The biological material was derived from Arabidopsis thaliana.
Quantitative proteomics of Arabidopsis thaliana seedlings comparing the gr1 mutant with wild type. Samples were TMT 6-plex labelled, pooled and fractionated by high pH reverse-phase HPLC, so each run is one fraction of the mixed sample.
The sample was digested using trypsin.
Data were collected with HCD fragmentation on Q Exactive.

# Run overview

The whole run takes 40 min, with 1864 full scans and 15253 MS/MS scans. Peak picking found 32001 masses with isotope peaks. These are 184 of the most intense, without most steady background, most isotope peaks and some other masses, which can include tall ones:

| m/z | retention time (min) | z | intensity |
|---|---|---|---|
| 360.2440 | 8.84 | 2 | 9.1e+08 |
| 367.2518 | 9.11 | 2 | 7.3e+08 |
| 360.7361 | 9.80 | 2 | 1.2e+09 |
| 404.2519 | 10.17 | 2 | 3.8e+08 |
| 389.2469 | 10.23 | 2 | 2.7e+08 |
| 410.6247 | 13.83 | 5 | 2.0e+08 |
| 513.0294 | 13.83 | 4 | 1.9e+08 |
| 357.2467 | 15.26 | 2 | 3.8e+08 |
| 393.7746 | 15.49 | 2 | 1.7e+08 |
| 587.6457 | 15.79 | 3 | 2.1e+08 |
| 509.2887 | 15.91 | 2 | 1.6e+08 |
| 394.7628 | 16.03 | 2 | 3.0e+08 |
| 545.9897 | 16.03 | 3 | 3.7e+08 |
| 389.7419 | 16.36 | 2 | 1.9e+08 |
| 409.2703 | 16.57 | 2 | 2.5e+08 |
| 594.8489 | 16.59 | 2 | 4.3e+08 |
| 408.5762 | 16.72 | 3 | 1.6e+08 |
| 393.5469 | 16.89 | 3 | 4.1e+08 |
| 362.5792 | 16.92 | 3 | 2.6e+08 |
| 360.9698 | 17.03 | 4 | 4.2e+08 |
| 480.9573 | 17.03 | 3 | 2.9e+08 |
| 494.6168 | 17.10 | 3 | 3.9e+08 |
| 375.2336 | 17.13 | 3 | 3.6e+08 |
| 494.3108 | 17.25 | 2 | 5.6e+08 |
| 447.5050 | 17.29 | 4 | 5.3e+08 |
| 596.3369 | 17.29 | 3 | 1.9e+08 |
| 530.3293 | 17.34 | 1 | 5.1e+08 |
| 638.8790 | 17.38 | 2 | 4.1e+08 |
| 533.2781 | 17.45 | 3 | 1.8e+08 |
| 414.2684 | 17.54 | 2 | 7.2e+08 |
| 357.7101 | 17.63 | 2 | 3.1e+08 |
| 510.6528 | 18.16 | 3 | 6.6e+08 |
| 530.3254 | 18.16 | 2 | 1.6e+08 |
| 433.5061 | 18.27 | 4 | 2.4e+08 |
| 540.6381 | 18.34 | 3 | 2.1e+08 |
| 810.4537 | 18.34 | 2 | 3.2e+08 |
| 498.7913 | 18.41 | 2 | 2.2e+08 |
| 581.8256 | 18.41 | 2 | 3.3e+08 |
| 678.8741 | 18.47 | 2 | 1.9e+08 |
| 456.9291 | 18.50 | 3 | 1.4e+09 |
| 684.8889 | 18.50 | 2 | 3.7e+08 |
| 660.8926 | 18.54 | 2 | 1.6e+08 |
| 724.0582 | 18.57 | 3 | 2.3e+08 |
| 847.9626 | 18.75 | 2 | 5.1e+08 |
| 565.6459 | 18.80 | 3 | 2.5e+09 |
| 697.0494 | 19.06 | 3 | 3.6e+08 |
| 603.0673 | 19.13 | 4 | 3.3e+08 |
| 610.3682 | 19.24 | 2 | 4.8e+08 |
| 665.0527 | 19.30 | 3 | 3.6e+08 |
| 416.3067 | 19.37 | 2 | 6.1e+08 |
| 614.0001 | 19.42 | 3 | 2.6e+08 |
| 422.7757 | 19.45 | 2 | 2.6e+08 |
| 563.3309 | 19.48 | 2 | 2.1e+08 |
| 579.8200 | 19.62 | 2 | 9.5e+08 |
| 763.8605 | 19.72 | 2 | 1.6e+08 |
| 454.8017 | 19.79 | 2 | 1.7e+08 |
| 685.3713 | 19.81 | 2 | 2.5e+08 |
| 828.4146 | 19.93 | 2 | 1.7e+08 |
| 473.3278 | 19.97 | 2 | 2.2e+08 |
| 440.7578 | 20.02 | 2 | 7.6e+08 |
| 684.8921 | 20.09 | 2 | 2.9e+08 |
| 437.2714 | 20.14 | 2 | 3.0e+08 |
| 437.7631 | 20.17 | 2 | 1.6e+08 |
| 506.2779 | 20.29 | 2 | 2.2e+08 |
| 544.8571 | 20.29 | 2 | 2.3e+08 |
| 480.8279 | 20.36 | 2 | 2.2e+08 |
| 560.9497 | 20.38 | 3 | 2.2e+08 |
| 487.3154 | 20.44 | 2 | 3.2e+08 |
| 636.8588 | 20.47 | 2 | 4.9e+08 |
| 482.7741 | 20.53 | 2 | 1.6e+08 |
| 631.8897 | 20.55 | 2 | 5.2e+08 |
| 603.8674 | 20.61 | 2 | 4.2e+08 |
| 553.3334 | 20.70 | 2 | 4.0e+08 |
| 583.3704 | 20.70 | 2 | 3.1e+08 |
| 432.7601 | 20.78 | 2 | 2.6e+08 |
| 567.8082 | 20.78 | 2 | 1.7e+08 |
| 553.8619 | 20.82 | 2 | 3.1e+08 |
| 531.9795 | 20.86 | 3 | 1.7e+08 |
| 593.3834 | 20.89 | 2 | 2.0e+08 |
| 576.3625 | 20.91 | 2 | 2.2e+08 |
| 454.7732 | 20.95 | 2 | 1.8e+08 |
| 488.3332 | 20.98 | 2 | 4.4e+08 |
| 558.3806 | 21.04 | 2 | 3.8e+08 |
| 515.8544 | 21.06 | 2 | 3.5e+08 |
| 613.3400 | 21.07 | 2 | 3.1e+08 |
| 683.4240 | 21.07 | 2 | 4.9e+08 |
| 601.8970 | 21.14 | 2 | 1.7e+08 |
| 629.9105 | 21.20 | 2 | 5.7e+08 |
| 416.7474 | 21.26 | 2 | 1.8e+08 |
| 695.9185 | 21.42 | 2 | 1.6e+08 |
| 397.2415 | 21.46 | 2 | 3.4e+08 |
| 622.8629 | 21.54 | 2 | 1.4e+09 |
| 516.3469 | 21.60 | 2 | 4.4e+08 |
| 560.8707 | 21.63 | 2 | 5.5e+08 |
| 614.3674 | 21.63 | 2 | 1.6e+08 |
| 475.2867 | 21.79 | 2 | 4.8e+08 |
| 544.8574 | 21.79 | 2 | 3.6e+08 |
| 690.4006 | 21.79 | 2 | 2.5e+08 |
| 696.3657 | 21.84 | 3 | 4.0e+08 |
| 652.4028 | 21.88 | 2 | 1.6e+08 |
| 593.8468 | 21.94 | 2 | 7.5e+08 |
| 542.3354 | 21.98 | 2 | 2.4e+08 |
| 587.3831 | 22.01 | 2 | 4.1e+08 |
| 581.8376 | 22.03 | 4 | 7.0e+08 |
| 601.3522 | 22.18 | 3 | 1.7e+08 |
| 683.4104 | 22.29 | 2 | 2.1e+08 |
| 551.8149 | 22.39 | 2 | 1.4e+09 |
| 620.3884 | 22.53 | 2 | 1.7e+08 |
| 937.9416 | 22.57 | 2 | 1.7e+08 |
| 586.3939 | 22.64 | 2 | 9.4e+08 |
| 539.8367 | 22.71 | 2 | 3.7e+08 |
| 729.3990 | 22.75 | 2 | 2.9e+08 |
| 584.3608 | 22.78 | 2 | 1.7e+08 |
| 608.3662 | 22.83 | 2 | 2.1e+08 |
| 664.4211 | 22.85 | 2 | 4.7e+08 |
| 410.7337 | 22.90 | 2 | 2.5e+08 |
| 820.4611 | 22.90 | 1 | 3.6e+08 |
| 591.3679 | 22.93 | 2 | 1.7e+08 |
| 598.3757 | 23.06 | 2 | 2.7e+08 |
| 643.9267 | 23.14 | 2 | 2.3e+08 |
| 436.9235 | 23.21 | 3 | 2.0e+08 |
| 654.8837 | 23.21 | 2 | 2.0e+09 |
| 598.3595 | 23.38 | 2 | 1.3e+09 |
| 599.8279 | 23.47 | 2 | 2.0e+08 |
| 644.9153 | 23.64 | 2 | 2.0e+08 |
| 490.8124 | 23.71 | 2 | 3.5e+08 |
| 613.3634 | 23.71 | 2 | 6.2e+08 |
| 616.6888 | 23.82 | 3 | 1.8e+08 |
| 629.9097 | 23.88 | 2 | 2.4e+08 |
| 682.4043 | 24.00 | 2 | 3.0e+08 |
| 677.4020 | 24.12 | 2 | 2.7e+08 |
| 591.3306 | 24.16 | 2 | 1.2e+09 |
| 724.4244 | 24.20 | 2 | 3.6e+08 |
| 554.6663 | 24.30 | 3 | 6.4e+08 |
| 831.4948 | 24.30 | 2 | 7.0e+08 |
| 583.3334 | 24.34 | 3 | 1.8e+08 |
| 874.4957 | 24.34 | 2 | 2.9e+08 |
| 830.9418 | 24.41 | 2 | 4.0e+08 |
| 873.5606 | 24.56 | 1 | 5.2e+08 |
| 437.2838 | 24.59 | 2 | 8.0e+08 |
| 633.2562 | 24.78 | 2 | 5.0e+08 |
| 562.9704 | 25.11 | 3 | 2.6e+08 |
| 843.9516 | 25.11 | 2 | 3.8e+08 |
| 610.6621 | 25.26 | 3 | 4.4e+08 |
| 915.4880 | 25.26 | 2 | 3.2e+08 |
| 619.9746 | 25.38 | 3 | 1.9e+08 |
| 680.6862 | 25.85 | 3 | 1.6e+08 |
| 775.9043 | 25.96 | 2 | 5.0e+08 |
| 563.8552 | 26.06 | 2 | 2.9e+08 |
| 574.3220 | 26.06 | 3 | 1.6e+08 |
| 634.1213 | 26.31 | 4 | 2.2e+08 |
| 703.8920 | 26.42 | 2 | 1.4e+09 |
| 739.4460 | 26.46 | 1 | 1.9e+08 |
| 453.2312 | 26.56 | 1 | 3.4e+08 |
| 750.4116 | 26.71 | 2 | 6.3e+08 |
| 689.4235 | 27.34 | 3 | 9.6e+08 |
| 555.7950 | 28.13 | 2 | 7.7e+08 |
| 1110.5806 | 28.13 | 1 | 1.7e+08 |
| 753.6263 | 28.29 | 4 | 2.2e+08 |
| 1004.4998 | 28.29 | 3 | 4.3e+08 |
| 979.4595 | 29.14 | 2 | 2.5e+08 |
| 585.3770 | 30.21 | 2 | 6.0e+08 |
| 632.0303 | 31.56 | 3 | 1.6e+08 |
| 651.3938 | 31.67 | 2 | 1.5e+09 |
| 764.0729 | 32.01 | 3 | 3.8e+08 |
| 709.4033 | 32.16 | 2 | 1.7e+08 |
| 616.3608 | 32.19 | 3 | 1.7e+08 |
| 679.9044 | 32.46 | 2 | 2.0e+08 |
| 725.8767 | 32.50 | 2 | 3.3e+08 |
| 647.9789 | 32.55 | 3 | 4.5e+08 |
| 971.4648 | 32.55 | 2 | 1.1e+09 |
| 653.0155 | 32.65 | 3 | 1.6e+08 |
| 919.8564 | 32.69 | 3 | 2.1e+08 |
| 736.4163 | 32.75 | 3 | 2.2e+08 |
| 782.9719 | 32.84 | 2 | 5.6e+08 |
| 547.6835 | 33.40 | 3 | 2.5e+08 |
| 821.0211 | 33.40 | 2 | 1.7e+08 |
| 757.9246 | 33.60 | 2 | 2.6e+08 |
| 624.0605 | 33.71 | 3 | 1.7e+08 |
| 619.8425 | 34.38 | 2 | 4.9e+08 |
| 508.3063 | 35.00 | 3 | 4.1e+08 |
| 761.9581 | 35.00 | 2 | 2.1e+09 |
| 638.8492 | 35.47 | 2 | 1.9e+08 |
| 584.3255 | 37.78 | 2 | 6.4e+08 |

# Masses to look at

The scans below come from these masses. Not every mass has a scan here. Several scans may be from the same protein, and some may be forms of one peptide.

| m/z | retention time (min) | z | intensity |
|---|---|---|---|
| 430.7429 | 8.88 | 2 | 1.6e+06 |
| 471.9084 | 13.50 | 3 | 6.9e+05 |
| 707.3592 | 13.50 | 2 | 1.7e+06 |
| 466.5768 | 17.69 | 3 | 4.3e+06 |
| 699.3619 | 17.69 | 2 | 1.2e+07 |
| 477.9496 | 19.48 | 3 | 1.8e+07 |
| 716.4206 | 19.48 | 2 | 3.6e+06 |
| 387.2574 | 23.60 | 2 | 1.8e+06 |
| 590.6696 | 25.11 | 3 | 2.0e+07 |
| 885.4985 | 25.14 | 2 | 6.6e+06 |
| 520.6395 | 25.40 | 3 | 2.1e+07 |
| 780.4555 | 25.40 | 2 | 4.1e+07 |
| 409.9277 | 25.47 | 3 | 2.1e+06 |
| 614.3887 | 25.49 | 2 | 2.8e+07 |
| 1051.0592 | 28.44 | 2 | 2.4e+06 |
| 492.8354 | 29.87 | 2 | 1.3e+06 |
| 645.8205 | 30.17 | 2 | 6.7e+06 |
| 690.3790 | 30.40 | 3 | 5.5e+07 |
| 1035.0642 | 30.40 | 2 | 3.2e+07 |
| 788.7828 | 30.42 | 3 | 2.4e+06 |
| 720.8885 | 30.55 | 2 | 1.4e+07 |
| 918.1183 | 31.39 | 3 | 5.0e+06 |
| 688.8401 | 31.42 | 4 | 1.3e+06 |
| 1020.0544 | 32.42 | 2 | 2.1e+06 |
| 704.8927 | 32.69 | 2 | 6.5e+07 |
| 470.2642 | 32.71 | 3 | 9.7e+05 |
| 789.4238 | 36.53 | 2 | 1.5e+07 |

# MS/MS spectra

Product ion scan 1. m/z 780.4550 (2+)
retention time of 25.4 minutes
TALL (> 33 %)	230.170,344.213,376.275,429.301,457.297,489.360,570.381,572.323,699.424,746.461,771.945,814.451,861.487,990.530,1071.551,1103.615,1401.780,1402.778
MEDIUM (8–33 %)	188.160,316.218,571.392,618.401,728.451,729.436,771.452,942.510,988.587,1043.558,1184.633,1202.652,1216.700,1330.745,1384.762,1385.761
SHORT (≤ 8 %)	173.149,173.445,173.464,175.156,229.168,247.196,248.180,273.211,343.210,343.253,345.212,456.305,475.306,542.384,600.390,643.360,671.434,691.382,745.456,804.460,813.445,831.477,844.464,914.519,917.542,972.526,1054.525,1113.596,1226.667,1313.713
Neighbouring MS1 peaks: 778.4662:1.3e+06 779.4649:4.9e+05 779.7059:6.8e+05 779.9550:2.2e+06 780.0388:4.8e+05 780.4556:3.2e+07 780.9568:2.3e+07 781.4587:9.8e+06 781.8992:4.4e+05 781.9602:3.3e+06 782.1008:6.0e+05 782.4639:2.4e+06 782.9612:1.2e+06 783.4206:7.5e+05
Putative peptide: [TMT6plex]-NILEDQELK[TMT6plex] (confidence 0.99)
Source protein: Monothiol glutaredoxin-S15, mitochondrial (GRXS15, Q8LBK6)
Identified fragments: 230.17 = intact tag | 316.22 = a1 | 344.21 = b1 | 376.28 = y1 | 429.30 = a2 | 457.30 = b2 | 489.36 = y2 | 542.38 = a3 | 570.38 = b3 | 600.39 = y3-H2O | 618.40 = y3 | 699.42 = b4 | 728.45 = y4-H2O | 729.44 = y4-NH3 | 746.46 = y4 | 771.45 = precursor-H2O²⁺ | 771.95 = precursor-NH3²⁺ | 814.45 = b5 | 844.46 = y5-NH3 | 861.49 = y5 | 914.52 = a6 | 942.51 = b6 | 972.53 = y6-H2O | 990.53 = y6 | 1043.56 = a7 | 1054.53 = b7-NH3 | 1071.55 = b7 | 1103.62 = y7 | 1184.63 = b8 | 1216.70 = y8

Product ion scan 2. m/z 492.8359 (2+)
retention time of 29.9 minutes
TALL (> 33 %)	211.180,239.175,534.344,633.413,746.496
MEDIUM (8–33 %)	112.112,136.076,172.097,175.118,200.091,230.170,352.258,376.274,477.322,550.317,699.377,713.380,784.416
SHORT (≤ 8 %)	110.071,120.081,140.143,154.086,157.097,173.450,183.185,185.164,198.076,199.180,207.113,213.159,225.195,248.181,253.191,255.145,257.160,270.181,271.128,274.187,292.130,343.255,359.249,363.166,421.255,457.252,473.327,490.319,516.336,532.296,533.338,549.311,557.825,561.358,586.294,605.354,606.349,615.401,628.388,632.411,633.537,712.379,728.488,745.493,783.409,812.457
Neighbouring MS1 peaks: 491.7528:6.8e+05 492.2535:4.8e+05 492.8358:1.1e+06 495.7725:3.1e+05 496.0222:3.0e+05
Putative peptide: none found

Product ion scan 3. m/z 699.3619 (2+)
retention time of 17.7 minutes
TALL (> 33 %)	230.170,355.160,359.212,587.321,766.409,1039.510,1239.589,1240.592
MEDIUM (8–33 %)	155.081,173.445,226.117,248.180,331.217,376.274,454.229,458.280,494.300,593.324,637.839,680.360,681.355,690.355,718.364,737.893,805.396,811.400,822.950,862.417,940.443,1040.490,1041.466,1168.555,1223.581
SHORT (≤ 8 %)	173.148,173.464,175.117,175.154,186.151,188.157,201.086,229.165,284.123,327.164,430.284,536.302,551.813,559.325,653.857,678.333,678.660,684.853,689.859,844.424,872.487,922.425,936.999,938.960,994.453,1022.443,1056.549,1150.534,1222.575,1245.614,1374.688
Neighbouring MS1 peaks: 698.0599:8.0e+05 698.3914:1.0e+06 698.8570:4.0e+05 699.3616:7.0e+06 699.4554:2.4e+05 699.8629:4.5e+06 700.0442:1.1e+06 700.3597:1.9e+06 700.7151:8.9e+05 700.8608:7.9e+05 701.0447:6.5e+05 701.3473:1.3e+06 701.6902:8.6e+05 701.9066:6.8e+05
Putative peptide: [TMT6plex]-EVEMSGC[Carbamidomethyl]K[TMT6plex] (confidence 0.99)
Source protein: ATP-citrate synthase alpha chain protein 1 (ACLA-1, Q9SGY2) (or a close relative)
Identified fragments: 230.17 = intact tag | 331.22 = a1 | 359.21 = b1 | 376.27 = y1 | 430.28 = a2 | 458.28 = b2 | 536.30 = y2 | 559.33 = a3 | 587.32 = b3 | 593.32 = y3 | 680.36 = y4 | 690.36 = precursor-H2O²⁺ | 718.36 = b4 | 805.40 = b5 | 811.40 = y5 | 862.42 = b6 | 922.43 = y6-H2O | 940.44 = y6 | 994.45 = a7 | 1022.44 = b7 | 1039.51 = y7

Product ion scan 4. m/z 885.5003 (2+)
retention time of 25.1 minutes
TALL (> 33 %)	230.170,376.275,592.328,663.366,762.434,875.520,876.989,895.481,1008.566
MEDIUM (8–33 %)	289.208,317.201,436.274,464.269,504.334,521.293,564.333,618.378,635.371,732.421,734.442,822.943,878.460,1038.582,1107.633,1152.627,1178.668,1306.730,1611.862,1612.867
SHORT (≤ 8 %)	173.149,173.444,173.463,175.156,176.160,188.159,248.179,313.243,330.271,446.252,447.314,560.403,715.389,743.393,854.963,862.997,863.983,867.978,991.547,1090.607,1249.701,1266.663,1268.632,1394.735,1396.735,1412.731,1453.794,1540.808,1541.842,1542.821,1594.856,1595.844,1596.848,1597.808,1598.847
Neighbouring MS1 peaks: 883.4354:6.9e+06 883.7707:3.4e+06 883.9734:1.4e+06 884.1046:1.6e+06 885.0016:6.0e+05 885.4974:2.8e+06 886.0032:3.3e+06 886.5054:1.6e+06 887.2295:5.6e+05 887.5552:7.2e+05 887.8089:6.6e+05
Putative peptide: [TMT6plex]-SFGAAVIYNNQK[TMT6plex] (confidence 0.99)
Source protein: Probable aquaporin PIP2-6 (PIP2-6, Q9ZV07)
Identified fragments: 230.17 = intact tag | 289.21 = a1 | 317.20 = b1 | 376.28 = y1 | 436.27 = a2 | 464.27 = b2 | 504.33 = y2 | 521.29 = b3 | 564.33 = a4 | 592.33 = b4 | 618.38 = y3 | 635.37 = a5 | 663.37 = b5 | 715.39 = y4-NH3 | 732.42 = y4 | 734.44 = a6 | 762.43 = b6 | 875.52 = b7 | 876.99 = precursor-NH3²⁺ | 878.46 = y5-NH3 | 895.48 = y5 | 991.55 = y6-NH3 | 1008.57 = y6 | 1038.58 = b8 | 1090.61 = y7-NH3 | 1107.63 = y7 | 1152.63 = b9 | 1178.67 = y8 | 1249.70 = y9 | 1266.66 = b10 | 1306.73 = y10 | 1394.74 = b11 | 1453.79 = y11

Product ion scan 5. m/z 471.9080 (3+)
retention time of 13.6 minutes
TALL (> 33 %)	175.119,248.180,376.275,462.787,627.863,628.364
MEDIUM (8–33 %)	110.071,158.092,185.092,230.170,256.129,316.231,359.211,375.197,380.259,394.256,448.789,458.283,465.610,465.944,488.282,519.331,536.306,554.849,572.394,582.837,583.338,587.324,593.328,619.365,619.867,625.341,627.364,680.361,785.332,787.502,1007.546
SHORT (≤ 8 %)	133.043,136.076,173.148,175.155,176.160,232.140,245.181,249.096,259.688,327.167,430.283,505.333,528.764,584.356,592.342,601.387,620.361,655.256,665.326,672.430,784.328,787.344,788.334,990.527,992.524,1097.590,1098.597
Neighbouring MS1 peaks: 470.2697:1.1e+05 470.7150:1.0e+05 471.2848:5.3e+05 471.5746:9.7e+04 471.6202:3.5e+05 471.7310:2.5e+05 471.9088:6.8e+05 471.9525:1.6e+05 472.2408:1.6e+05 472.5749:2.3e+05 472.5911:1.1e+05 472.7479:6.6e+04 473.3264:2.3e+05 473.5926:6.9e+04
Compared with scan 3, the neutral mass is about 15.99 Da heavier. Recurring here: that scan's b1, b2, b3, y1, y2, y3 and y4.
Putative peptide: [TMT6plex]-EVEM[Oxidation]SGC[Carbamidomethyl]K[TMT6plex] (confidence 0.90)
Source protein: ATP-citrate synthase alpha chain protein 1 (ACLA-1, Q9SGY2) (or a close relative)
Identified fragments: 133.04 = imm. C(cam) | 230.17 = intact tag | 359.21 = b1 | 376.28 = y1 | 430.28 = a2 | 458.28 = b2 | 536.31 = y2 | 587.32 = b3 | 593.33 = y3 | 680.36 = y4

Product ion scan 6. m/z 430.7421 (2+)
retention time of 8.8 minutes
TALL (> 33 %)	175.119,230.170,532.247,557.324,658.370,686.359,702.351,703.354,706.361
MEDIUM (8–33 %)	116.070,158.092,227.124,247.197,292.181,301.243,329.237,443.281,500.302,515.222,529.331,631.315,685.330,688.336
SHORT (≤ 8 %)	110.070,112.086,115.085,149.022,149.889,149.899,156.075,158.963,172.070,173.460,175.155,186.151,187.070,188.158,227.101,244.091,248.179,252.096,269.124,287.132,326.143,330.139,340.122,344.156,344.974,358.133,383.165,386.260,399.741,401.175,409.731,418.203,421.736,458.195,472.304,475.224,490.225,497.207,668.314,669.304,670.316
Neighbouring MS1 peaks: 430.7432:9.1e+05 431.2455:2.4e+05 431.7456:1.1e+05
Putative peptide: [TMT6plex]-VGGGGER (confidence 0.99)
Source protein: Monodehydroascorbate reductase, chloroplastic/mitochondrial (MDAR5, P92947)
Identified fragments: 112.09 = imm. R-NH3 | 158.09 = y1-NH3 | 172.07 = int. GGG | 175.12 = y1 | 230.17 = intact tag | 244.09 = int. GGE | 287.13 = y2-NH3 | 301.24 = a1 | 329.24 = b1 | 344.16 = y3-NH3 | 386.26 = b2 | 401.18 = y4-NH3 | 418.20 = y4 | 421.74 = precursor-H2O²⁺ | 443.28 = b3 | 458.20 = y5-NH3 | 472.30 = a4 | 475.22 = y5 | 500.30 = b4 | 515.22 = y6-NH3 | 529.33 = a5 | 532.25 = y6 | 557.32 = b5 | 658.37 = a6 | 686.36 = b6

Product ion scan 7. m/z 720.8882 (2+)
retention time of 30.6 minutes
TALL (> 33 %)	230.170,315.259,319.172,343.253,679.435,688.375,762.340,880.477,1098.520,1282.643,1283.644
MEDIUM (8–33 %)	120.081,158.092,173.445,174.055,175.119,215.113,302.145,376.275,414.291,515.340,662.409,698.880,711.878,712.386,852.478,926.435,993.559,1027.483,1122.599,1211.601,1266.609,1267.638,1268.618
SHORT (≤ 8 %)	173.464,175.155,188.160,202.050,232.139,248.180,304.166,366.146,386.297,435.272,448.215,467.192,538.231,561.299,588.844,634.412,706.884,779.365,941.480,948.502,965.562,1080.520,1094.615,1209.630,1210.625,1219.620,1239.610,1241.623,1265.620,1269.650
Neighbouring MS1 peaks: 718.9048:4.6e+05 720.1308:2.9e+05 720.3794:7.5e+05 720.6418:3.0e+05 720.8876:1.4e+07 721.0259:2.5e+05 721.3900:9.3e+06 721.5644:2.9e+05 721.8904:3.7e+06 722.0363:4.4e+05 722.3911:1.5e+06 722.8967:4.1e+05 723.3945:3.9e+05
Putative peptide: [TMT6plex]-IATFW[Dioxidation]IESGR (confidence 0.90)
Source protein: Monodehydroascorbate reductase, chloroplastic/mitochondrial (MDAR5, P92947)
Identified fragments: 120.08 = imm. F | 158.09 = y1-NH3 | 175.12 = y1 | 215.11 = y2-NH3 | 230.17 = intact tag | 232.14 = y2 | 302.15 = y3-NH3 | 315.26 = a1 | 319.17 = y3 | 343.25 = b1 | 366.15 = int. FW[Dioxidation] | 386.30 = a2 | 414.29 = b2 | 448.22 = y4 | 467.19 = int. TFW[Dioxidation] | 515.34 = b3 | 538.23 = int. ATFW[Dioxidation] | 561.30 = y5 | 634.41 = a4 | 662.41 = b4 | 711.88 = precursor-H2O²⁺ | 712.39 = precursor-H2O²⁺ iso1 | 762.34 = y6-NH3 | 779.37 = y6 | 852.48 = a5 | 880.48 = b5 | 926.44 = y7 | 965.56 = a6 | 993.56 = b6 | 1027.48 = y8 | 1098.52 = y9 | 1122.60 = b7 | 1209.63 = b8 | 1210.63 = b8 iso1

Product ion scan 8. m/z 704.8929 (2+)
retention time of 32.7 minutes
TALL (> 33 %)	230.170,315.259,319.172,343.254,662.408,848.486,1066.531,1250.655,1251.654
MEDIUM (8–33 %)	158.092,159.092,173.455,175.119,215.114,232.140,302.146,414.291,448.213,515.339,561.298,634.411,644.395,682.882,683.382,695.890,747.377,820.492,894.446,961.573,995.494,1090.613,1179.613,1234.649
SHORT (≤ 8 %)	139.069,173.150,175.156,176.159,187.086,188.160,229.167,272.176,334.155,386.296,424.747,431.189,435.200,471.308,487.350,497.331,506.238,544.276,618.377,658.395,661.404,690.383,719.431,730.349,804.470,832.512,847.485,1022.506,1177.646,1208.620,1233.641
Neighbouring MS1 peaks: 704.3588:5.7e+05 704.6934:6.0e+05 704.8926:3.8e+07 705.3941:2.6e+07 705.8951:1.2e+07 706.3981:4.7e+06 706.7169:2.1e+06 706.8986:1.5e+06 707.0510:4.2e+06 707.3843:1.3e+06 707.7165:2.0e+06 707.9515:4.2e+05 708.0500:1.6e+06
Relative to scan 7, this peptide measures about 31.99 Da lighter. The peaks in common include scan 7's b2, b3, b4, y1, y2, y3, y4 and y5. Shifted by that mass: that scan's b5 to 848.49, b6 to 961.57, b7 to 1090.61, b8 to 1177.65, y6 to 747.38.
Putative peptide: [TMT6plex]-IATFWIESGR (confidence 0.99)
Source protein: Monodehydroascorbate reductase, chloroplastic/mitochondrial (MDAR5, P92947)
Identified fragments: 158.09 = y1-NH3 | 159.09 = imm. W | 175.12 = y1 | 215.11 = y2-NH3 | 230.17 = intact tag | 232.14 = y2 | 302.15 = y3-NH3 | 315.26 = a1 | 319.17 = y3 | 334.16 = int. FW | 343.25 = b1 | 386.30 = a2 | 414.29 = b2 | 431.19 = y4-NH3 | 435.20 = int. TFW | 448.21 = y4 | 497.33 = b3-H2O | 506.24 = int. ATFW | 515.34 = b3 | 544.28 = y5-NH3 | 561.30 = y5 | 634.41 = a4 | 644.40 = b4-H2O | 662.41 = b4 | 695.89 = precursor-H2O²⁺ | 730.35 = y6-NH3 | 747.38 = y6 | 820.49 = a5 | 848.49 = b5 | 894.45 = y7 | 961.57 = b6 | 995.49 = y8 | 1066.53 = y9 | 1090.61 = b7 | 1177.65 = b8

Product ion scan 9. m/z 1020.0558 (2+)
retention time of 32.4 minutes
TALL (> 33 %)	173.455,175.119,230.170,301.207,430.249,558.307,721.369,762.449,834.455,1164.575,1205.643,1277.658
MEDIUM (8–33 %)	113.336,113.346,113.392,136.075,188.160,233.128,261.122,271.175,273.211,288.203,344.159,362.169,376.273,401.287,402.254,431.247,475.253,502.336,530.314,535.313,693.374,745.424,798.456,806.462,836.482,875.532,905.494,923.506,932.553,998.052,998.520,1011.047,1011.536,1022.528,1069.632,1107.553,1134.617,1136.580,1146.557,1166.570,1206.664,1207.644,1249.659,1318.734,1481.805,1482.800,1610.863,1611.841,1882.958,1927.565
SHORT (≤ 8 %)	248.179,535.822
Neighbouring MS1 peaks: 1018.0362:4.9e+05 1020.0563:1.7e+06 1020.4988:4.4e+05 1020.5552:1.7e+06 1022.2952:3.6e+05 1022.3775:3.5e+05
Putative peptide: [TMT6plex]-AEQYLADSGIPYTIIR (confidence 0.99)
Source protein: Uncharacterized protein At2g37660, chloroplastic (At2g37660, O80934)
Identified fragments: 136.08 = imm. Y | 175.12 = y1 | 230.17 = intact tag | 233.13 = int. PY-CO | 261.12 = int. PY | 271.18 = y2-NH3 | 273.21 = a1 | 288.20 = y2 | 301.21 = b1 | 344.16 = int. PYT-H2O | 362.17 = int. PYT | 401.29 = y3 | 402.25 = a2 | 430.25 = b2 | 475.25 = int. IPYT | 502.34 = y4 | 530.31 = a3 | 558.31 = b3 | 693.37 = a4 | 721.37 = b4 | 745.42 = y6-NH3 | 762.45 = y6 | 806.46 = a5 | 834.46 = b5 | 875.53 = y7 | 905.49 = b6 | 932.55 = y8 | 1011.05 = precursor-H2O²⁺ | 1011.54 = precursor-NH3²⁺ | 1107.55 = b8 | 1134.62 = y10 | 1136.58 = a9 | 1146.56 = b9-H2O | 1164.58 = b9 | 1205.64 = y11 | 1249.66 = a10 | 1277.66 = b10 | 1318.73 = y12 | 1481.81 = y13 | 1482.80 = y13 iso1

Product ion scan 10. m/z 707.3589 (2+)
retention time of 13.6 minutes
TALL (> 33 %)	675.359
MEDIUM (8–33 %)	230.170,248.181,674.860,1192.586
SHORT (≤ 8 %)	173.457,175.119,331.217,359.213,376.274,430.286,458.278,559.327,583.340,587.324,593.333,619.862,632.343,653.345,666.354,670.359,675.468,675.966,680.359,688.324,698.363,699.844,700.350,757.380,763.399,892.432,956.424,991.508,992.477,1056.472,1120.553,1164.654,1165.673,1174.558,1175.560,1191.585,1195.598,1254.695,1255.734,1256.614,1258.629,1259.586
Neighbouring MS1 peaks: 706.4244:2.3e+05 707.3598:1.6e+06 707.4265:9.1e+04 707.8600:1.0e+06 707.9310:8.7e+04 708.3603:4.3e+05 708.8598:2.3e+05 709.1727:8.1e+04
The same neutral mass as scan 5, at another charge and at about the same time. Shared peaks include that scan's b1, b2, b3, y1, y3 and y4.
Putative peptide: [TMT6plex]-EVEM[Oxidation]SGC[Carbamidomethyl]K[TMT6plex] (confidence 0.90)
Source protein: ATP-citrate synthase alpha chain protein 1 (ACLA-1, Q9SGY2) (or a close relative)
Identified fragments: 230.17 = intact tag | 331.22 = a1 | 359.21 = b1 | 376.27 = y1 | 430.29 = a2 | 458.28 = b2 | 559.33 = a3 | 587.32 = b3 | 593.33 = y3 | 670.36 = b4-CH4SO | 675.36 = precursor-CH4SO²⁺ | 680.36 = y4 | 698.36 = precursor-H2O²⁺ | 763.40 = y5-CH4SO | 956.42 = y6 | 991.51 = y7-CH4SO

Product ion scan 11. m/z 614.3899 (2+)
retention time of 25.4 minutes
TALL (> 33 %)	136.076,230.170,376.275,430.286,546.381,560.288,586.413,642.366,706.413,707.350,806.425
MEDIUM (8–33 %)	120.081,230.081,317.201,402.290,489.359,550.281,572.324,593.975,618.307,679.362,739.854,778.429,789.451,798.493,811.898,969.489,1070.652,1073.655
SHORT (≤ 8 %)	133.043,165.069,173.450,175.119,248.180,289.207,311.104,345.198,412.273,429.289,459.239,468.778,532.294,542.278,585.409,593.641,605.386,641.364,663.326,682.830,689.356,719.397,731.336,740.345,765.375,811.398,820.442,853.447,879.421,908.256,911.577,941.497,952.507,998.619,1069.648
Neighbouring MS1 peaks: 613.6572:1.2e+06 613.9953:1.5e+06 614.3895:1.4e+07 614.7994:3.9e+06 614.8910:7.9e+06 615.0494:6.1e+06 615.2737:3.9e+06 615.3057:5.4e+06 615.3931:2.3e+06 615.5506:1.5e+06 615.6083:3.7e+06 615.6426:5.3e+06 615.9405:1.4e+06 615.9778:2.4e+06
Putative peptide: [TMT6plex]-SLPDPLK[TMT6plex] (confidence 0.90)
Source protein: Glutathione S-transferase U27 (GSTU27, Q9LZG7)
Identified fragments: 230.17 = intact tag | 289.21 = a1 | 317.20 = b1 | 376.28 = y1 | 402.29 = a2 | 412.27 = b2-H2O | 430.29 = b2 | 489.36 = y2 | 586.41 = y3 | 605.39 = precursor-H2O²⁺ | 642.37 = b4 | 798.49 = y5 | 911.58 = y6

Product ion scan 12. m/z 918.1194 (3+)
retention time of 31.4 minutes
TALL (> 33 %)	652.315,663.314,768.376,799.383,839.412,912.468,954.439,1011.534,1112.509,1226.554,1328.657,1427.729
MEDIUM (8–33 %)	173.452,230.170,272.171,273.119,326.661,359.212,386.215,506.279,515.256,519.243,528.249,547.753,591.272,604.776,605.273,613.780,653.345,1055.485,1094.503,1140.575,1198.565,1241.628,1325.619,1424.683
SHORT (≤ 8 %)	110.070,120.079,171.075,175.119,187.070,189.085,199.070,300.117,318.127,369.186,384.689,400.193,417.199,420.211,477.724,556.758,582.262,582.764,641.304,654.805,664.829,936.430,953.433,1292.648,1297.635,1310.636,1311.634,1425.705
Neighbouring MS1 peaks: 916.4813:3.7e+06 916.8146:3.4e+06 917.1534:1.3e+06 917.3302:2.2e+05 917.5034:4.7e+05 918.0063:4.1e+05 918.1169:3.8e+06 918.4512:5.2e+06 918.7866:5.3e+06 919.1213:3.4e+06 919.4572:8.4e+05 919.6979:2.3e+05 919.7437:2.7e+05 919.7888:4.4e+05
Putative peptide: [TMT6plex]-EFFDADTGNVVSTEVIFHENPR (confidence 0.99)
Source protein: hypothetical protein (AN1_LOCUS17500, A0A654FMW9)
Identified fragments: 110.07 = imm. H | 120.08 = imm. F | 171.08 = int. ST-H2O | 175.12 = y1 | 187.07 = int. DA | 189.09 = int. ST | 230.17 = intact tag | 272.17 = y2 | 273.12 = int. TGN | 300.12 = int. STE-H2O | 318.13 = int. STE | 326.66 = y5²⁺ | 359.21 = b1 | 369.19 = y3-NH3 | 386.22 = y3 | 400.19 = y6²⁺ | 417.20 = int. VSTE | 506.28 = b2 | 515.26 = y4 | 652.32 = y5 | 653.35 = b3 | 664.83 = y11²⁺ | 768.38 = b4 | 799.38 = y6 | 839.41 = b5 | 912.47 = y7 | 936.43 = b6-H2O | 954.44 = b6 | 1011.53 = y8 | 1055.49 = b7 | 1094.50 = b8-H2O | 1112.51 = b8 | 1140.58 = y9 | 1226.55 = b9 | 1241.63 = y10 | 1310.64 = y11-H2O | 1311.63 = y11-NH3 | 1325.62 = b10 | 1328.66 = y11 | 1424.68 = b11 | 1427.73 = y12

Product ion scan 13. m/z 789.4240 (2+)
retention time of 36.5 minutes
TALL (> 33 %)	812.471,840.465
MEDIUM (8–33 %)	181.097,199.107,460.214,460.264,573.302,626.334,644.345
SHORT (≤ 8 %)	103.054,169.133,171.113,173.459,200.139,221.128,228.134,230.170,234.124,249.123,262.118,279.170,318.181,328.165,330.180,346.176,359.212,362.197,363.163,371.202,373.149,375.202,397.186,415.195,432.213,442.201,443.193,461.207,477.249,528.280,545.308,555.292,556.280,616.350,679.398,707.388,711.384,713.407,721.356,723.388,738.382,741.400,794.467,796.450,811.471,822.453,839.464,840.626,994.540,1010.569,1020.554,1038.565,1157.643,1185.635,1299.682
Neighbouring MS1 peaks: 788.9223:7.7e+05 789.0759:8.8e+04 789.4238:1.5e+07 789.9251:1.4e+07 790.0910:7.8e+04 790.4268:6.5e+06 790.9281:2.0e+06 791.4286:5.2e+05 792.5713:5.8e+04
Putative peptide: [TMT6plex]-ETPSPVPTFNLF (confidence 0.99)
Source protein: hypothetical protein (AN1_LOCUS17500, A0A654FMW9)
Identified fragments: 171.11 = int. TP-CO | 181.10 = int. TP-H2O | 199.11 = int. TP | 200.14 = int. NL-CO | 221.13 = int. TF-CO | 228.13 = int. NL | 230.17 = intact tag | 234.12 = int. FN-CO | 249.12 = int. TF | 262.12 = int. FN | 279.17 = y2 | 328.17 = int. PTF-H2O | 346.18 = int. PTF | 359.21 = b1 | 363.16 = int. TFN | 375.20 = y3-H2O | 460.26 = b2 | 573.30 = int. PTFNL | 616.35 = a4 | 626.33 = b4-H2O | 644.35 = b4 | 713.41 = a5 | 721.36 = y6-NH3 | 723.39 = b5-H2O | 738.38 = y6 | 741.40 = b5 | 812.47 = a6 | 822.45 = b6-H2O | 840.47 = b6 | 1010.57 = a8 | 1020.55 = b8-H2O | 1038.57 = b8 | 1157.64 = a9 | 1185.64 = b9 | 1299.68 = b10

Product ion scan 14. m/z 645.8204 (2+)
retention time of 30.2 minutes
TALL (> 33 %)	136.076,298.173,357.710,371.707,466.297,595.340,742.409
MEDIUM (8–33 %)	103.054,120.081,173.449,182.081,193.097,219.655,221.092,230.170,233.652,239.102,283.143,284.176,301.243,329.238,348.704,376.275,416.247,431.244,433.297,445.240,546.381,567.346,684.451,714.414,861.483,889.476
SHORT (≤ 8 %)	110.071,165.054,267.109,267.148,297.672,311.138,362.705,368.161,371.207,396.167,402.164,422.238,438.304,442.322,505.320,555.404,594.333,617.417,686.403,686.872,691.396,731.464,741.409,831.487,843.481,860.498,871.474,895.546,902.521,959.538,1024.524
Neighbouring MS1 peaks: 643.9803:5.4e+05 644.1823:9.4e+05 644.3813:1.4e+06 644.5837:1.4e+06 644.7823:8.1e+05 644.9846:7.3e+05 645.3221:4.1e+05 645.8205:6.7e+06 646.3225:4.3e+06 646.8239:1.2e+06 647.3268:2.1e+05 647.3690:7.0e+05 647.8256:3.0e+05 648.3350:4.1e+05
Putative peptide: [TMT6plex]-VHEFFYGY (confidence 0.99)
Source protein: Glutathione S-transferase U27 (GSTU27, Q9LZG7)
Identified fragments: 110.07 = imm. H | 120.08 = imm. F | 136.08 = imm. Y | 182.08 = y1 | 221.09 = y2-H2O | 230.17 = intact tag | 239.10 = y2 | 267.11 = int. HE | 283.14 = int. FY-CO | 301.24 = a1 | 311.14 = int. FY | 329.24 = b1 | 362.71 = b4-H2O²⁺ | 368.16 = int. FYG | 371.71 = b4²⁺ | 402.16 = y3 | 438.30 = a2 | 445.24 = b5²⁺ | 466.30 = b2 | 567.35 = a3 | 595.34 = b3 | 714.41 = a4 | 742.41 = b4 | 861.48 = a5 | 871.47 = b5-H2O | 889.48 = b5

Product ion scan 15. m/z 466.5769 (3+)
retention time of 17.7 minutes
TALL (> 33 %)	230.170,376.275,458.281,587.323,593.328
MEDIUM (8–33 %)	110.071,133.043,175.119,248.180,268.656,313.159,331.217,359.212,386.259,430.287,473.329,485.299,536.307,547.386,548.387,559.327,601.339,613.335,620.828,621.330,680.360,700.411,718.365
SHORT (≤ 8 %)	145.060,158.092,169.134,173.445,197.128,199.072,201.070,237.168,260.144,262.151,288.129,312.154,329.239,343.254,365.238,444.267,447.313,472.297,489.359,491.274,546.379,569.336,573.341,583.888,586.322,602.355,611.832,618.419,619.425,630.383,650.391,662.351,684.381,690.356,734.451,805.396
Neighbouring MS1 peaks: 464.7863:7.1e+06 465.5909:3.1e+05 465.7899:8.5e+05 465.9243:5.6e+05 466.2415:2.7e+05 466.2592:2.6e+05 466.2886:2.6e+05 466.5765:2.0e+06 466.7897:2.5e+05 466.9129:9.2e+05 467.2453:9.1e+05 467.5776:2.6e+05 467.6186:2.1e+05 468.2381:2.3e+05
The same neutral mass as scan 3, in a different charge state and at about the same time. Shared peaks include scan 3's b2, b3, b4, b5, y1, y2, y3 and y4.
Putative peptide: [TMT6plex]-EVEMSGC[Carbamidomethyl]K[TMT6plex] (confidence 0.99)
Source protein: ATP-citrate synthase alpha chain protein 1 (ACLA-1, Q9SGY2) (or a close relative)
Identified fragments: 133.04 = imm. C(cam) | 145.06 = int. SG | 230.17 = intact tag | 260.14 = y2-NH3²⁺ | 268.66 = y2²⁺ | 331.22 = a1 | 359.21 = b1 | 376.28 = y1 | 430.29 = a2 | 458.28 = b2 | 536.31 = y2 | 559.33 = a3 | 587.32 = b3 | 593.33 = y3 | 662.35 = y4-H2O | 680.36 = y4 | 718.37 = b4 | 805.40 = b5

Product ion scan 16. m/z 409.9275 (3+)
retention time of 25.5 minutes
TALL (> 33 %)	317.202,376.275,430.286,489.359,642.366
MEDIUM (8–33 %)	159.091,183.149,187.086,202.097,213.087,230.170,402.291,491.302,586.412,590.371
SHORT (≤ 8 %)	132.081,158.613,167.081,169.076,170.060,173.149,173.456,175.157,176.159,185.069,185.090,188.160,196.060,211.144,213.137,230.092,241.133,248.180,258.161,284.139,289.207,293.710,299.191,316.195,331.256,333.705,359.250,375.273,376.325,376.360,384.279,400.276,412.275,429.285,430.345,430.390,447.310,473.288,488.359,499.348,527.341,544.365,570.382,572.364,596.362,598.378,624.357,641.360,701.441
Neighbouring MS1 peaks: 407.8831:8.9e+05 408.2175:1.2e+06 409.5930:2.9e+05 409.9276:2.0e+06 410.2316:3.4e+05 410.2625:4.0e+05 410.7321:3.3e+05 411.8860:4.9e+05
Same neutral mass as scan 11, in a different charge state and at about the same time. Recurring here: that scan's b1, b2, b4, y1, y2 and y3.
Putative peptide: [TMT6plex]-SLPDPLK[TMT6plex] (confidence 0.99)
Source protein: Glutathione S-transferase U27 (GSTU27, Q9LZG7)
Identified fragments: 183.15 = int. LP-CO | 185.09 = int. PD-CO | 211.14 = int. LP | 213.09 = int. PD | 230.17 = intact tag | 289.21 = a1 | 293.71 = y3²⁺ | 317.20 = b1 | 359.25 = y1-NH3 | 376.28 = y1 | 402.29 = a2 | 412.28 = b2-H2O | 430.29 = b2 | 489.36 = y2 | 499.35 = a3 | 527.34 = b3 | 586.41 = y3 | 624.36 = b4-H2O | 642.37 = b4 | 701.44 = y4

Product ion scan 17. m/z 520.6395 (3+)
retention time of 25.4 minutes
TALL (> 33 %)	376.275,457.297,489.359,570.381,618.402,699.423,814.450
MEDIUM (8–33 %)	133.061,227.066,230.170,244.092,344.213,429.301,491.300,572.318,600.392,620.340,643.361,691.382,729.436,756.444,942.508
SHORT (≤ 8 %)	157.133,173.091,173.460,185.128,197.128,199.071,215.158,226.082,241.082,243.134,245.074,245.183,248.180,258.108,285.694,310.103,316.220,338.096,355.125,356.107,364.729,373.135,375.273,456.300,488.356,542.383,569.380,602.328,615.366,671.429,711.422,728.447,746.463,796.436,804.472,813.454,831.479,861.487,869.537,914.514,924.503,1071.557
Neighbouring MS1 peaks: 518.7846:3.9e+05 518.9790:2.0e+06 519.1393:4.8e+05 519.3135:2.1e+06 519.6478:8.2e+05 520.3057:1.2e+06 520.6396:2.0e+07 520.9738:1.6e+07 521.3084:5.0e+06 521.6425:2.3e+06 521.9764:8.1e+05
The same neutral mass as scan 1, in a different charge state and at about the same time. Shared peaks include scan 1's b5, b6, b7, y1, y2, y3, y4 and y5.
Putative peptide: [TMT6plex]-NILEDQELK[TMT6plex] (confidence 0.99)
Source protein: Monothiol glutaredoxin-S15, mitochondrial (GRXS15, Q8LBK6)
Identified fragments: 230.17 = intact tag | 243.13 = int. LE | 244.09 = int. DQ | 245.18 = y2²⁺ | 258.11 = int. QE | 316.22 = a1 | 344.21 = b1 | 355.13 = int. EDQ-H2O | 364.73 = y4-H2O²⁺ | 373.14 = int. EDQ | 376.28 = y1 | 429.30 = a2 | 457.30 = b2 | 489.36 = y2 | 542.38 = a3 | 570.38 = b3 | 600.39 = y3-H2O | 618.40 = y3 | 671.43 = a4 | 699.42 = b4 | 728.45 = y4-H2O | 729.44 = y4-NH3 | 746.46 = y4 | 796.44 = b5-H2O | 814.45 = b5 | 861.49 = y5 | 914.51 = a6 | 924.50 = b6-H2O | 942.51 = b6 | 1071.56 = b7

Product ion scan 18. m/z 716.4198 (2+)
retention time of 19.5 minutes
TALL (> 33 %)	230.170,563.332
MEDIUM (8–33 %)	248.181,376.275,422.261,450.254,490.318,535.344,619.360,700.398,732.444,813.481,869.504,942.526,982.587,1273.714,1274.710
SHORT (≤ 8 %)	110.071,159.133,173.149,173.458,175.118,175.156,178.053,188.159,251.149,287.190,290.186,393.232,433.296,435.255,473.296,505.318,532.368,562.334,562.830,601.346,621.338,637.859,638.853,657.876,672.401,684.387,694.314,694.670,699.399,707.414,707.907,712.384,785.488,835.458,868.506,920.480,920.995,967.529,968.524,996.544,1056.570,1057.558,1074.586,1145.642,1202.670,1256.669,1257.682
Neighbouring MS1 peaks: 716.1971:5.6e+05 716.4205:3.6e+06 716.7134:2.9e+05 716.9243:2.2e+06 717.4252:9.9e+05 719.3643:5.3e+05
Putative peptide: [TMT6plex]-GYIHLENK[TMT6plex] (confidence 0.99)
Source protein: Monodehydroascorbate reductase 2 (MDAR2, Q93WJ8)
Identified fragments: 110.07 = imm. H | 230.17 = intact tag | 251.15 = int. IH | 287.19 = b1 | 376.28 = y1 | 422.26 = a2 | 435.26 = y5²⁺ | 450.25 = b2 | 473.30 = y2-NH3 | 490.32 = y2 | 535.34 = a3 | 601.35 = y3-H2O | 619.36 = y3 | 672.40 = a4 | 700.40 = b4 | 707.41 = precursor-H2O²⁺ | 707.91 = precursor-NH3²⁺ | 732.44 = y4 | 785.49 = a5 | 813.48 = b5 | 869.50 = y5 | 942.53 = b6 | 982.59 = y6 | 1056.57 = b7 | 1145.64 = y7

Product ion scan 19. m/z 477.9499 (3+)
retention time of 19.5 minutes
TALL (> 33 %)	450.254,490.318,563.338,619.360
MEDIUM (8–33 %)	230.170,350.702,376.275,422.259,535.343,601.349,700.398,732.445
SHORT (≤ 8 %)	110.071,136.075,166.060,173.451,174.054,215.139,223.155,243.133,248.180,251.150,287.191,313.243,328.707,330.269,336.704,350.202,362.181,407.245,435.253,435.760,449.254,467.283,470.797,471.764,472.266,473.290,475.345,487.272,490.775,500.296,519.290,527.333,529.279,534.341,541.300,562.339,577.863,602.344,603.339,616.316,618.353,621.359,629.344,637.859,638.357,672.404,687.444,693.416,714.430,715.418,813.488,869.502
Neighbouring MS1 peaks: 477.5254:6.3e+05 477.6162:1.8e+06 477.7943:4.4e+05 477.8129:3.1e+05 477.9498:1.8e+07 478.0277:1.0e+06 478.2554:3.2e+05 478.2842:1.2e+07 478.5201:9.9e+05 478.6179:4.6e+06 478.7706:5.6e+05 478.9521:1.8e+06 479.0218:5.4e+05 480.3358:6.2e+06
The same neutral mass as scan 18, in a different charge state and at about the same time. Recurring here: that scan's b4, b5, y1, y2, y3, y4, y5 and y5²⁺.
Putative peptide: [TMT6plex]-GYIHLENK[TMT6plex] (confidence 0.99)
Source protein: Monodehydroascorbate reductase 2 (MDAR2, Q93WJ8)
Identified fragments: 110.07 = imm. H | 136.08 = imm. Y | 215.14 = int. LE-CO | 223.16 = int. IH-CO | 230.17 = intact tag | 243.13 = int. LE | 251.15 = int. IH | 287.19 = b1 | 350.70 = b4²⁺ | 376.28 = y1 | 407.25 = b5²⁺ | 422.26 = a2 | 435.25 = y5²⁺ | 450.25 = b2 | 471.76 = b6²⁺ | 472.27 = b6²⁺ iso1 | 473.29 = y2-NH3 | 490.32 = y2 | 535.34 = a3 | 563.34 = b3 | 601.35 = y3-H2O | 619.36 = y3 | 672.40 = a4 | 700.40 = b4 | 714.43 = y4-H2O | 715.42 = y4-NH3 | 732.45 = y4 | 813.49 = b5 | 869.50 = y5

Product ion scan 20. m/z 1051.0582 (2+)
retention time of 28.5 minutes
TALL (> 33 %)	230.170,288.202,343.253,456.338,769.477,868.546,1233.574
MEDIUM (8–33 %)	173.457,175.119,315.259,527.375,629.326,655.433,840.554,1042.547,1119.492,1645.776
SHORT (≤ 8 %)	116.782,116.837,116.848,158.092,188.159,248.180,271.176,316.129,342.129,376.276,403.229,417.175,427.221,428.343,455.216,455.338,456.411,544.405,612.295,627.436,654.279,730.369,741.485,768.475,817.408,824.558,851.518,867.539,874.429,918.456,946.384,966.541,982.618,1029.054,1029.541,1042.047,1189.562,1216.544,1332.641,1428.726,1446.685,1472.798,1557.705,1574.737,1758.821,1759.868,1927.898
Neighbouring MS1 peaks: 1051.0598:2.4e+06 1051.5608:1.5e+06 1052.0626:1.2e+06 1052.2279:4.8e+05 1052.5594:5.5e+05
Putative peptide: [TMT6plex]-LIAQNVPW[Dioxidation]TSTPEDIR (confidence 0.90)
Source protein: hypothetical protein (AN1_LOCUS17500, A0A654FMW9)
Identified fragments: 158.09 = y1-NH3 | 175.12 = y1 | 230.17 = intact tag | 271.18 = y2-NH3 | 288.20 = y2 | 315.26 = a1 | 316.13 = int. PW[Dioxidation] | 342.13 = int. PED | 343.25 = b1 | 403.23 = y3 | 417.18 = int. PW[Dioxidation]T | 428.34 = a2 | 455.22 = int. PEDI | 456.34 = b2 | 527.38 = b3 | 612.30 = y5-NH3 | 627.44 = a4 | 629.33 = y5 | 655.43 = b4 | 730.37 = y6 | 741.49 = a5 | 769.48 = b5 | 817.41 = y7 | 840.55 = a6 | 851.52 = b6-NH3 | 868.55 = b6 | 918.46 = y8 | 1042.05 = precursor-H2O²⁺ | 1042.55 = precursor-NH3²⁺ | 1119.49 = y9-NH3 | 1216.54 = y10-NH3 | 1233.57 = y10 | 1332.64 = y11 | 1446.69 = y12 | 1472.80 = b11 | 1557.71 = y13-NH3 | 1574.74 = y13 | 1645.78 = y14

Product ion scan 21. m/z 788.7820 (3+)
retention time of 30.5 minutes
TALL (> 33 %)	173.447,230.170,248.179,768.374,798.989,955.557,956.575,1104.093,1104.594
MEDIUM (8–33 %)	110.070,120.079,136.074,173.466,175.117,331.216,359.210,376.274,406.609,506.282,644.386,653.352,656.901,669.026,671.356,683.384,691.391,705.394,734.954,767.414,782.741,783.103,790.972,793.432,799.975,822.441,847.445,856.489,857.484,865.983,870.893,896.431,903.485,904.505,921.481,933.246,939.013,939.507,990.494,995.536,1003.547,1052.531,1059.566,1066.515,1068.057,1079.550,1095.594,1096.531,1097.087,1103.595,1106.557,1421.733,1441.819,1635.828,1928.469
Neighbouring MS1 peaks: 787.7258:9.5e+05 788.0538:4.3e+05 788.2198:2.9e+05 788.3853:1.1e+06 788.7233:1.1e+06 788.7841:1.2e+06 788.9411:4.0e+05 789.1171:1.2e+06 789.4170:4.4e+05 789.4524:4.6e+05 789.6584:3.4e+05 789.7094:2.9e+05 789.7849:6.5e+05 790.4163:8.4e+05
Putative peptide: [TMT6plex]-EFFN[Deamidated]QGVK[TMT6plex]PGELAIISR (confidence 0.99)
Source protein: Monodehydroascorbate reductase 2 (MDAR2, Q93WJ8)
Identified fragments: 120.08 = imm. F | 175.12 = y1 | 230.17 = intact tag | 331.22 = a1 | 359.21 = b1 | 506.28 = b2 | 653.35 = b3 | 656.90 = y10²⁺ | 705.39 = b8²⁺ | 734.95 = y12²⁺ | 768.37 = b4 | 783.10 = precursor-NH3³⁺ | 798.99 = y13²⁺ | 856.49 = y14²⁺ | 896.43 = b5 | 903.49 = b12²⁺ | 939.01 = b13²⁺ | 939.51 = b13²⁺ iso1 | 955.56 = y9 | 1052.53 = b7 | 1095.59 = b16²⁺

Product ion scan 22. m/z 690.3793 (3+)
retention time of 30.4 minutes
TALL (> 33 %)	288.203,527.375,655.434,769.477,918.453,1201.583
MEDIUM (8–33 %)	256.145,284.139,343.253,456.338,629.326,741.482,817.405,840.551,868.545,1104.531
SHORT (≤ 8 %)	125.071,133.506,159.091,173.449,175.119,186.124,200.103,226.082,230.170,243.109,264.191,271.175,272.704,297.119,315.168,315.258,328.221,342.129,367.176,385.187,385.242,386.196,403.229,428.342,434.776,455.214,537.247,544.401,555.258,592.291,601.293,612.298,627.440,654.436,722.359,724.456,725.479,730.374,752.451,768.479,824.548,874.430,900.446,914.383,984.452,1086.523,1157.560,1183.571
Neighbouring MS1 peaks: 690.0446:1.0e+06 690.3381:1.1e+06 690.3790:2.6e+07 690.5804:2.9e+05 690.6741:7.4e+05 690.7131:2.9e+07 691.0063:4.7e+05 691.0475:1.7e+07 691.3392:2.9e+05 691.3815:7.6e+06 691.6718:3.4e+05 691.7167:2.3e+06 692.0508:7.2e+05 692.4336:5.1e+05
Against scan 20, the neutral mass is about 31.99 Da lighter. Recurring here: scan 20's b6, y1, y2, y3, y5, y6, y7 and y8. Moved by the same mass: that scan's y10 to 1201.58.
Putative peptide: [TMT6plex]-LIAQNVPWTSTPEDIR (confidence 0.99)
Source protein: hypothetical protein (AN1_LOCUS17500, A0A654FMW9)
Identified fragments: 159.09 = imm. W | 175.12 = y1 | 200.10 = int. AQ | 230.17 = intact tag | 243.11 = int. QN | 256.15 = int. PW-CO | 271.18 = y2-NH3 | 284.14 = int. PW | 288.20 = y2 | 315.17 = y5²⁺ | 315.26 = a1 | 342.13 = int. PED | 343.25 = b1 | 367.18 = int. PWT-H2O | 385.19 = int. PWT | 403.23 = y3 | 428.34 = a2 | 455.21 = int. PEDI | 456.34 = b2 | 527.38 = b3 | 592.29 = y10-H2O²⁺ | 601.29 = y10²⁺ | 612.30 = y5-NH3 | 627.44 = a4 | 629.33 = y5 | 655.43 = b4 | 730.37 = y6 | 741.48 = a5 | 752.45 = b5-NH3 | 769.48 = b5 | 817.41 = y7 | 840.55 = a6 | 868.55 = b6 | 900.45 = y8-H2O | 918.45 = y8 | 1086.52 = y9-H2O | 1104.53 = y9 | 1183.57 = y10-H2O | 1201.58 = y10

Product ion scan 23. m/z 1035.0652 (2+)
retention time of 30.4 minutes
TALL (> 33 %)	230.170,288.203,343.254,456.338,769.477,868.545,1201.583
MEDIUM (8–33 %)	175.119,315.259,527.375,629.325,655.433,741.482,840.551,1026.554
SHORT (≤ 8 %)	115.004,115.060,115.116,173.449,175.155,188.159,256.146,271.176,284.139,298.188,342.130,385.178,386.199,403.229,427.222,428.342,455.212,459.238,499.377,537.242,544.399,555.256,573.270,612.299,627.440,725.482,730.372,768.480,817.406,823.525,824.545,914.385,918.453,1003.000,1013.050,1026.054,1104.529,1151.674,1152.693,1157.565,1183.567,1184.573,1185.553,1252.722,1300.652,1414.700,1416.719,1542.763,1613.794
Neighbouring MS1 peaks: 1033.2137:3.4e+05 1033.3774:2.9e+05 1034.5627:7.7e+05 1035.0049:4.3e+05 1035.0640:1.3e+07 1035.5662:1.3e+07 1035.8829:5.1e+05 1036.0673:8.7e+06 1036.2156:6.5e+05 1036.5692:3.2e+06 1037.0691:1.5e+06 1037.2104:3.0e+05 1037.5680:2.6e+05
Same neutral mass as scan 22, in a different charge state and at about the same time. Recurring here: scan 22's y2, y3, y5, y6, y7, y8, y9 and y10.
Putative peptide: [TMT6plex]-LIAQNVPWTSTPEDIR (confidence 0.99)
Source protein: hypothetical protein (AN1_LOCUS17500, A0A654FMW9)
Identified fragments: 175.12 = y1 | 230.17 = intact tag | 256.15 = int. PW-CO | 271.18 = y2-NH3 | 284.14 = int. PW | 288.20 = y2 | 315.26 = a1 | 342.13 = int. PED | 343.25 = b1 | 386.20 = y3-NH3 | 403.23 = y3 | 428.34 = a2 | 455.21 = int. PEDI | 456.34 = b2 | 499.38 = a3 | 527.38 = b3 | 573.27 = int. PWTST | 612.30 = y5-NH3 | 627.44 = a4 | 629.33 = y5 | 655.43 = b4 | 730.37 = y6 | 741.48 = a5 | 769.48 = b5 | 817.41 = y7 | 840.55 = a6 | 868.55 = b6 | 918.45 = y8 | 1026.05 = precursor-H2O²⁺ | 1026.55 = precursor-NH3²⁺ | 1104.53 = y9 | 1151.67 = b8 | 1183.57 = y10-H2O | 1184.57 = y10-H2O iso1 | 1201.58 = y10 | 1252.72 = b9 | 1300.65 = y11 | 1414.70 = y12 | 1542.76 = y13 | 1613.79 = y14

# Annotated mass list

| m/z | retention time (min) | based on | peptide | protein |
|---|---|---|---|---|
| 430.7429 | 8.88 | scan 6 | [TMT6plex]-VGGGGER | MDAR5 |
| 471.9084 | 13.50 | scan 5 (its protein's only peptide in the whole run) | [TMT6plex]-EVEM[Oxidation]SGC[Carbamidomethyl]K[TMT6plex] | ACLA-1 (or a close relative) (rests on one peptide) |
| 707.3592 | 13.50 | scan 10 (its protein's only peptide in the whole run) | [TMT6plex]-EVEM[Oxidation]SGC[Carbamidomethyl]K[TMT6plex] | ACLA-1 (or a close relative) (rests on one peptide) |
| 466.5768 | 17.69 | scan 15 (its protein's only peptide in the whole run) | [TMT6plex]-EVEMSGC[Carbamidomethyl]K[TMT6plex] | ACLA-1 (or a close relative) (rests on one peptide) |
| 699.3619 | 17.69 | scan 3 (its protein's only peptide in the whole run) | [TMT6plex]-EVEMSGC[Carbamidomethyl]K[TMT6plex] | ACLA-1 (or a close relative) (rests on one peptide) |
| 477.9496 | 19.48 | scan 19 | [TMT6plex]-GYIHLENK[TMT6plex] | MDAR2 |
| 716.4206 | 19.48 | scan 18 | [TMT6plex]-GYIHLENK[TMT6plex] | MDAR2 |
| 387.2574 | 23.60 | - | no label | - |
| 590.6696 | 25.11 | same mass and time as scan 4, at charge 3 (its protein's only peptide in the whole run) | [TMT6plex]-SFGAAVIYNNQK[TMT6plex] | PIP2-6 (rests on one peptide) |
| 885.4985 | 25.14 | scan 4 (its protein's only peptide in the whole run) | [TMT6plex]-SFGAAVIYNNQK[TMT6plex] | PIP2-6 (rests on one peptide) |
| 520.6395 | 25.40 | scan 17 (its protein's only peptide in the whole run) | [TMT6plex]-NILEDQELK[TMT6plex] | GRXS15 (rests on one peptide) |
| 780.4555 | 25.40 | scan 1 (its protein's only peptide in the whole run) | [TMT6plex]-NILEDQELK[TMT6plex] | GRXS15 (rests on one peptide) |
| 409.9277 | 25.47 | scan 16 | [TMT6plex]-SLPDPLK[TMT6plex] | GSTU27 |
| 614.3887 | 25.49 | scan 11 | [TMT6plex]-SLPDPLK[TMT6plex] | GSTU27 |
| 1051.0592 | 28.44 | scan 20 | [TMT6plex]-LIAQNVPW[Dioxidation]TSTPEDIR | hypothetical protein (A0A654FMW9) |
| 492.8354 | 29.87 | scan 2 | no label | - |
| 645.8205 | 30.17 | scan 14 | [TMT6plex]-VHEFFYGY | GSTU27 |
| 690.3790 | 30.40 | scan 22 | [TMT6plex]-LIAQNVPWTSTPEDIR | hypothetical protein (A0A654FMW9) |
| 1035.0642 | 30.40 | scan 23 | [TMT6plex]-LIAQNVPWTSTPEDIR | hypothetical protein (A0A654FMW9) |
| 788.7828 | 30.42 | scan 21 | [TMT6plex]-EFFN[Deamidated]QGVK[TMT6plex]PGELAIISR | MDAR2 |
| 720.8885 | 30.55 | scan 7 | [TMT6plex]-IATFW[Dioxidation]IESGR | MDAR5 |
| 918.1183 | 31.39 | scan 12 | [TMT6plex]-EFFDADTGNVVSTEVIFHENPR | hypothetical protein (A0A654FMW9) |
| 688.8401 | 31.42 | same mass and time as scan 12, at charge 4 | [TMT6plex]-EFFDADTGNVVSTEVIFHENPR | hypothetical protein (A0A654FMW9) |
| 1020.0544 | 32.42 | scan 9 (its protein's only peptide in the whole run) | [TMT6plex]-AEQYLADSGIPYTIIR | At2g37660 (rests on one peptide) |
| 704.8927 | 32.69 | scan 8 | [TMT6plex]-IATFWIESGR | MDAR5 |
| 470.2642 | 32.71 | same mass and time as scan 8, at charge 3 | [TMT6plex]-IATFWIESGR | MDAR5 |
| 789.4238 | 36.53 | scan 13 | [TMT6plex]-ETPSPVPTFNLF | hypothetical protein (A0A654FMW9) |

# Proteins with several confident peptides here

- Scans 6, 7 and 8: 2 peptides of Monodehydroascorbate reductase, chloroplastic/mitochondrial (MDAR5, P92947). These scans cover residues 127-133 and 433-442 of its 493 residues.
- Scans 11, 14 and 16: 2 peptides of Glutathione S-transferase U27 (GSTU27, Q9LZG7). These scans cover residues 203-209 and 220-227 of its 227 residues.
- Scans 12, 13, 20, 22 and 23: 3 peptides of hypothetical protein (AN1_LOCUS17500, A0A654FMW9). These scans cover residues 96-111, 181-192 and 207-228 of its 304 residues.
- Scans 18, 19 and 21: 2 peptides of Monodehydroascorbate reductase 2 (MDAR2, Q93WJ8). These scans cover residues 24-40 and 54-61 of its 435 residues.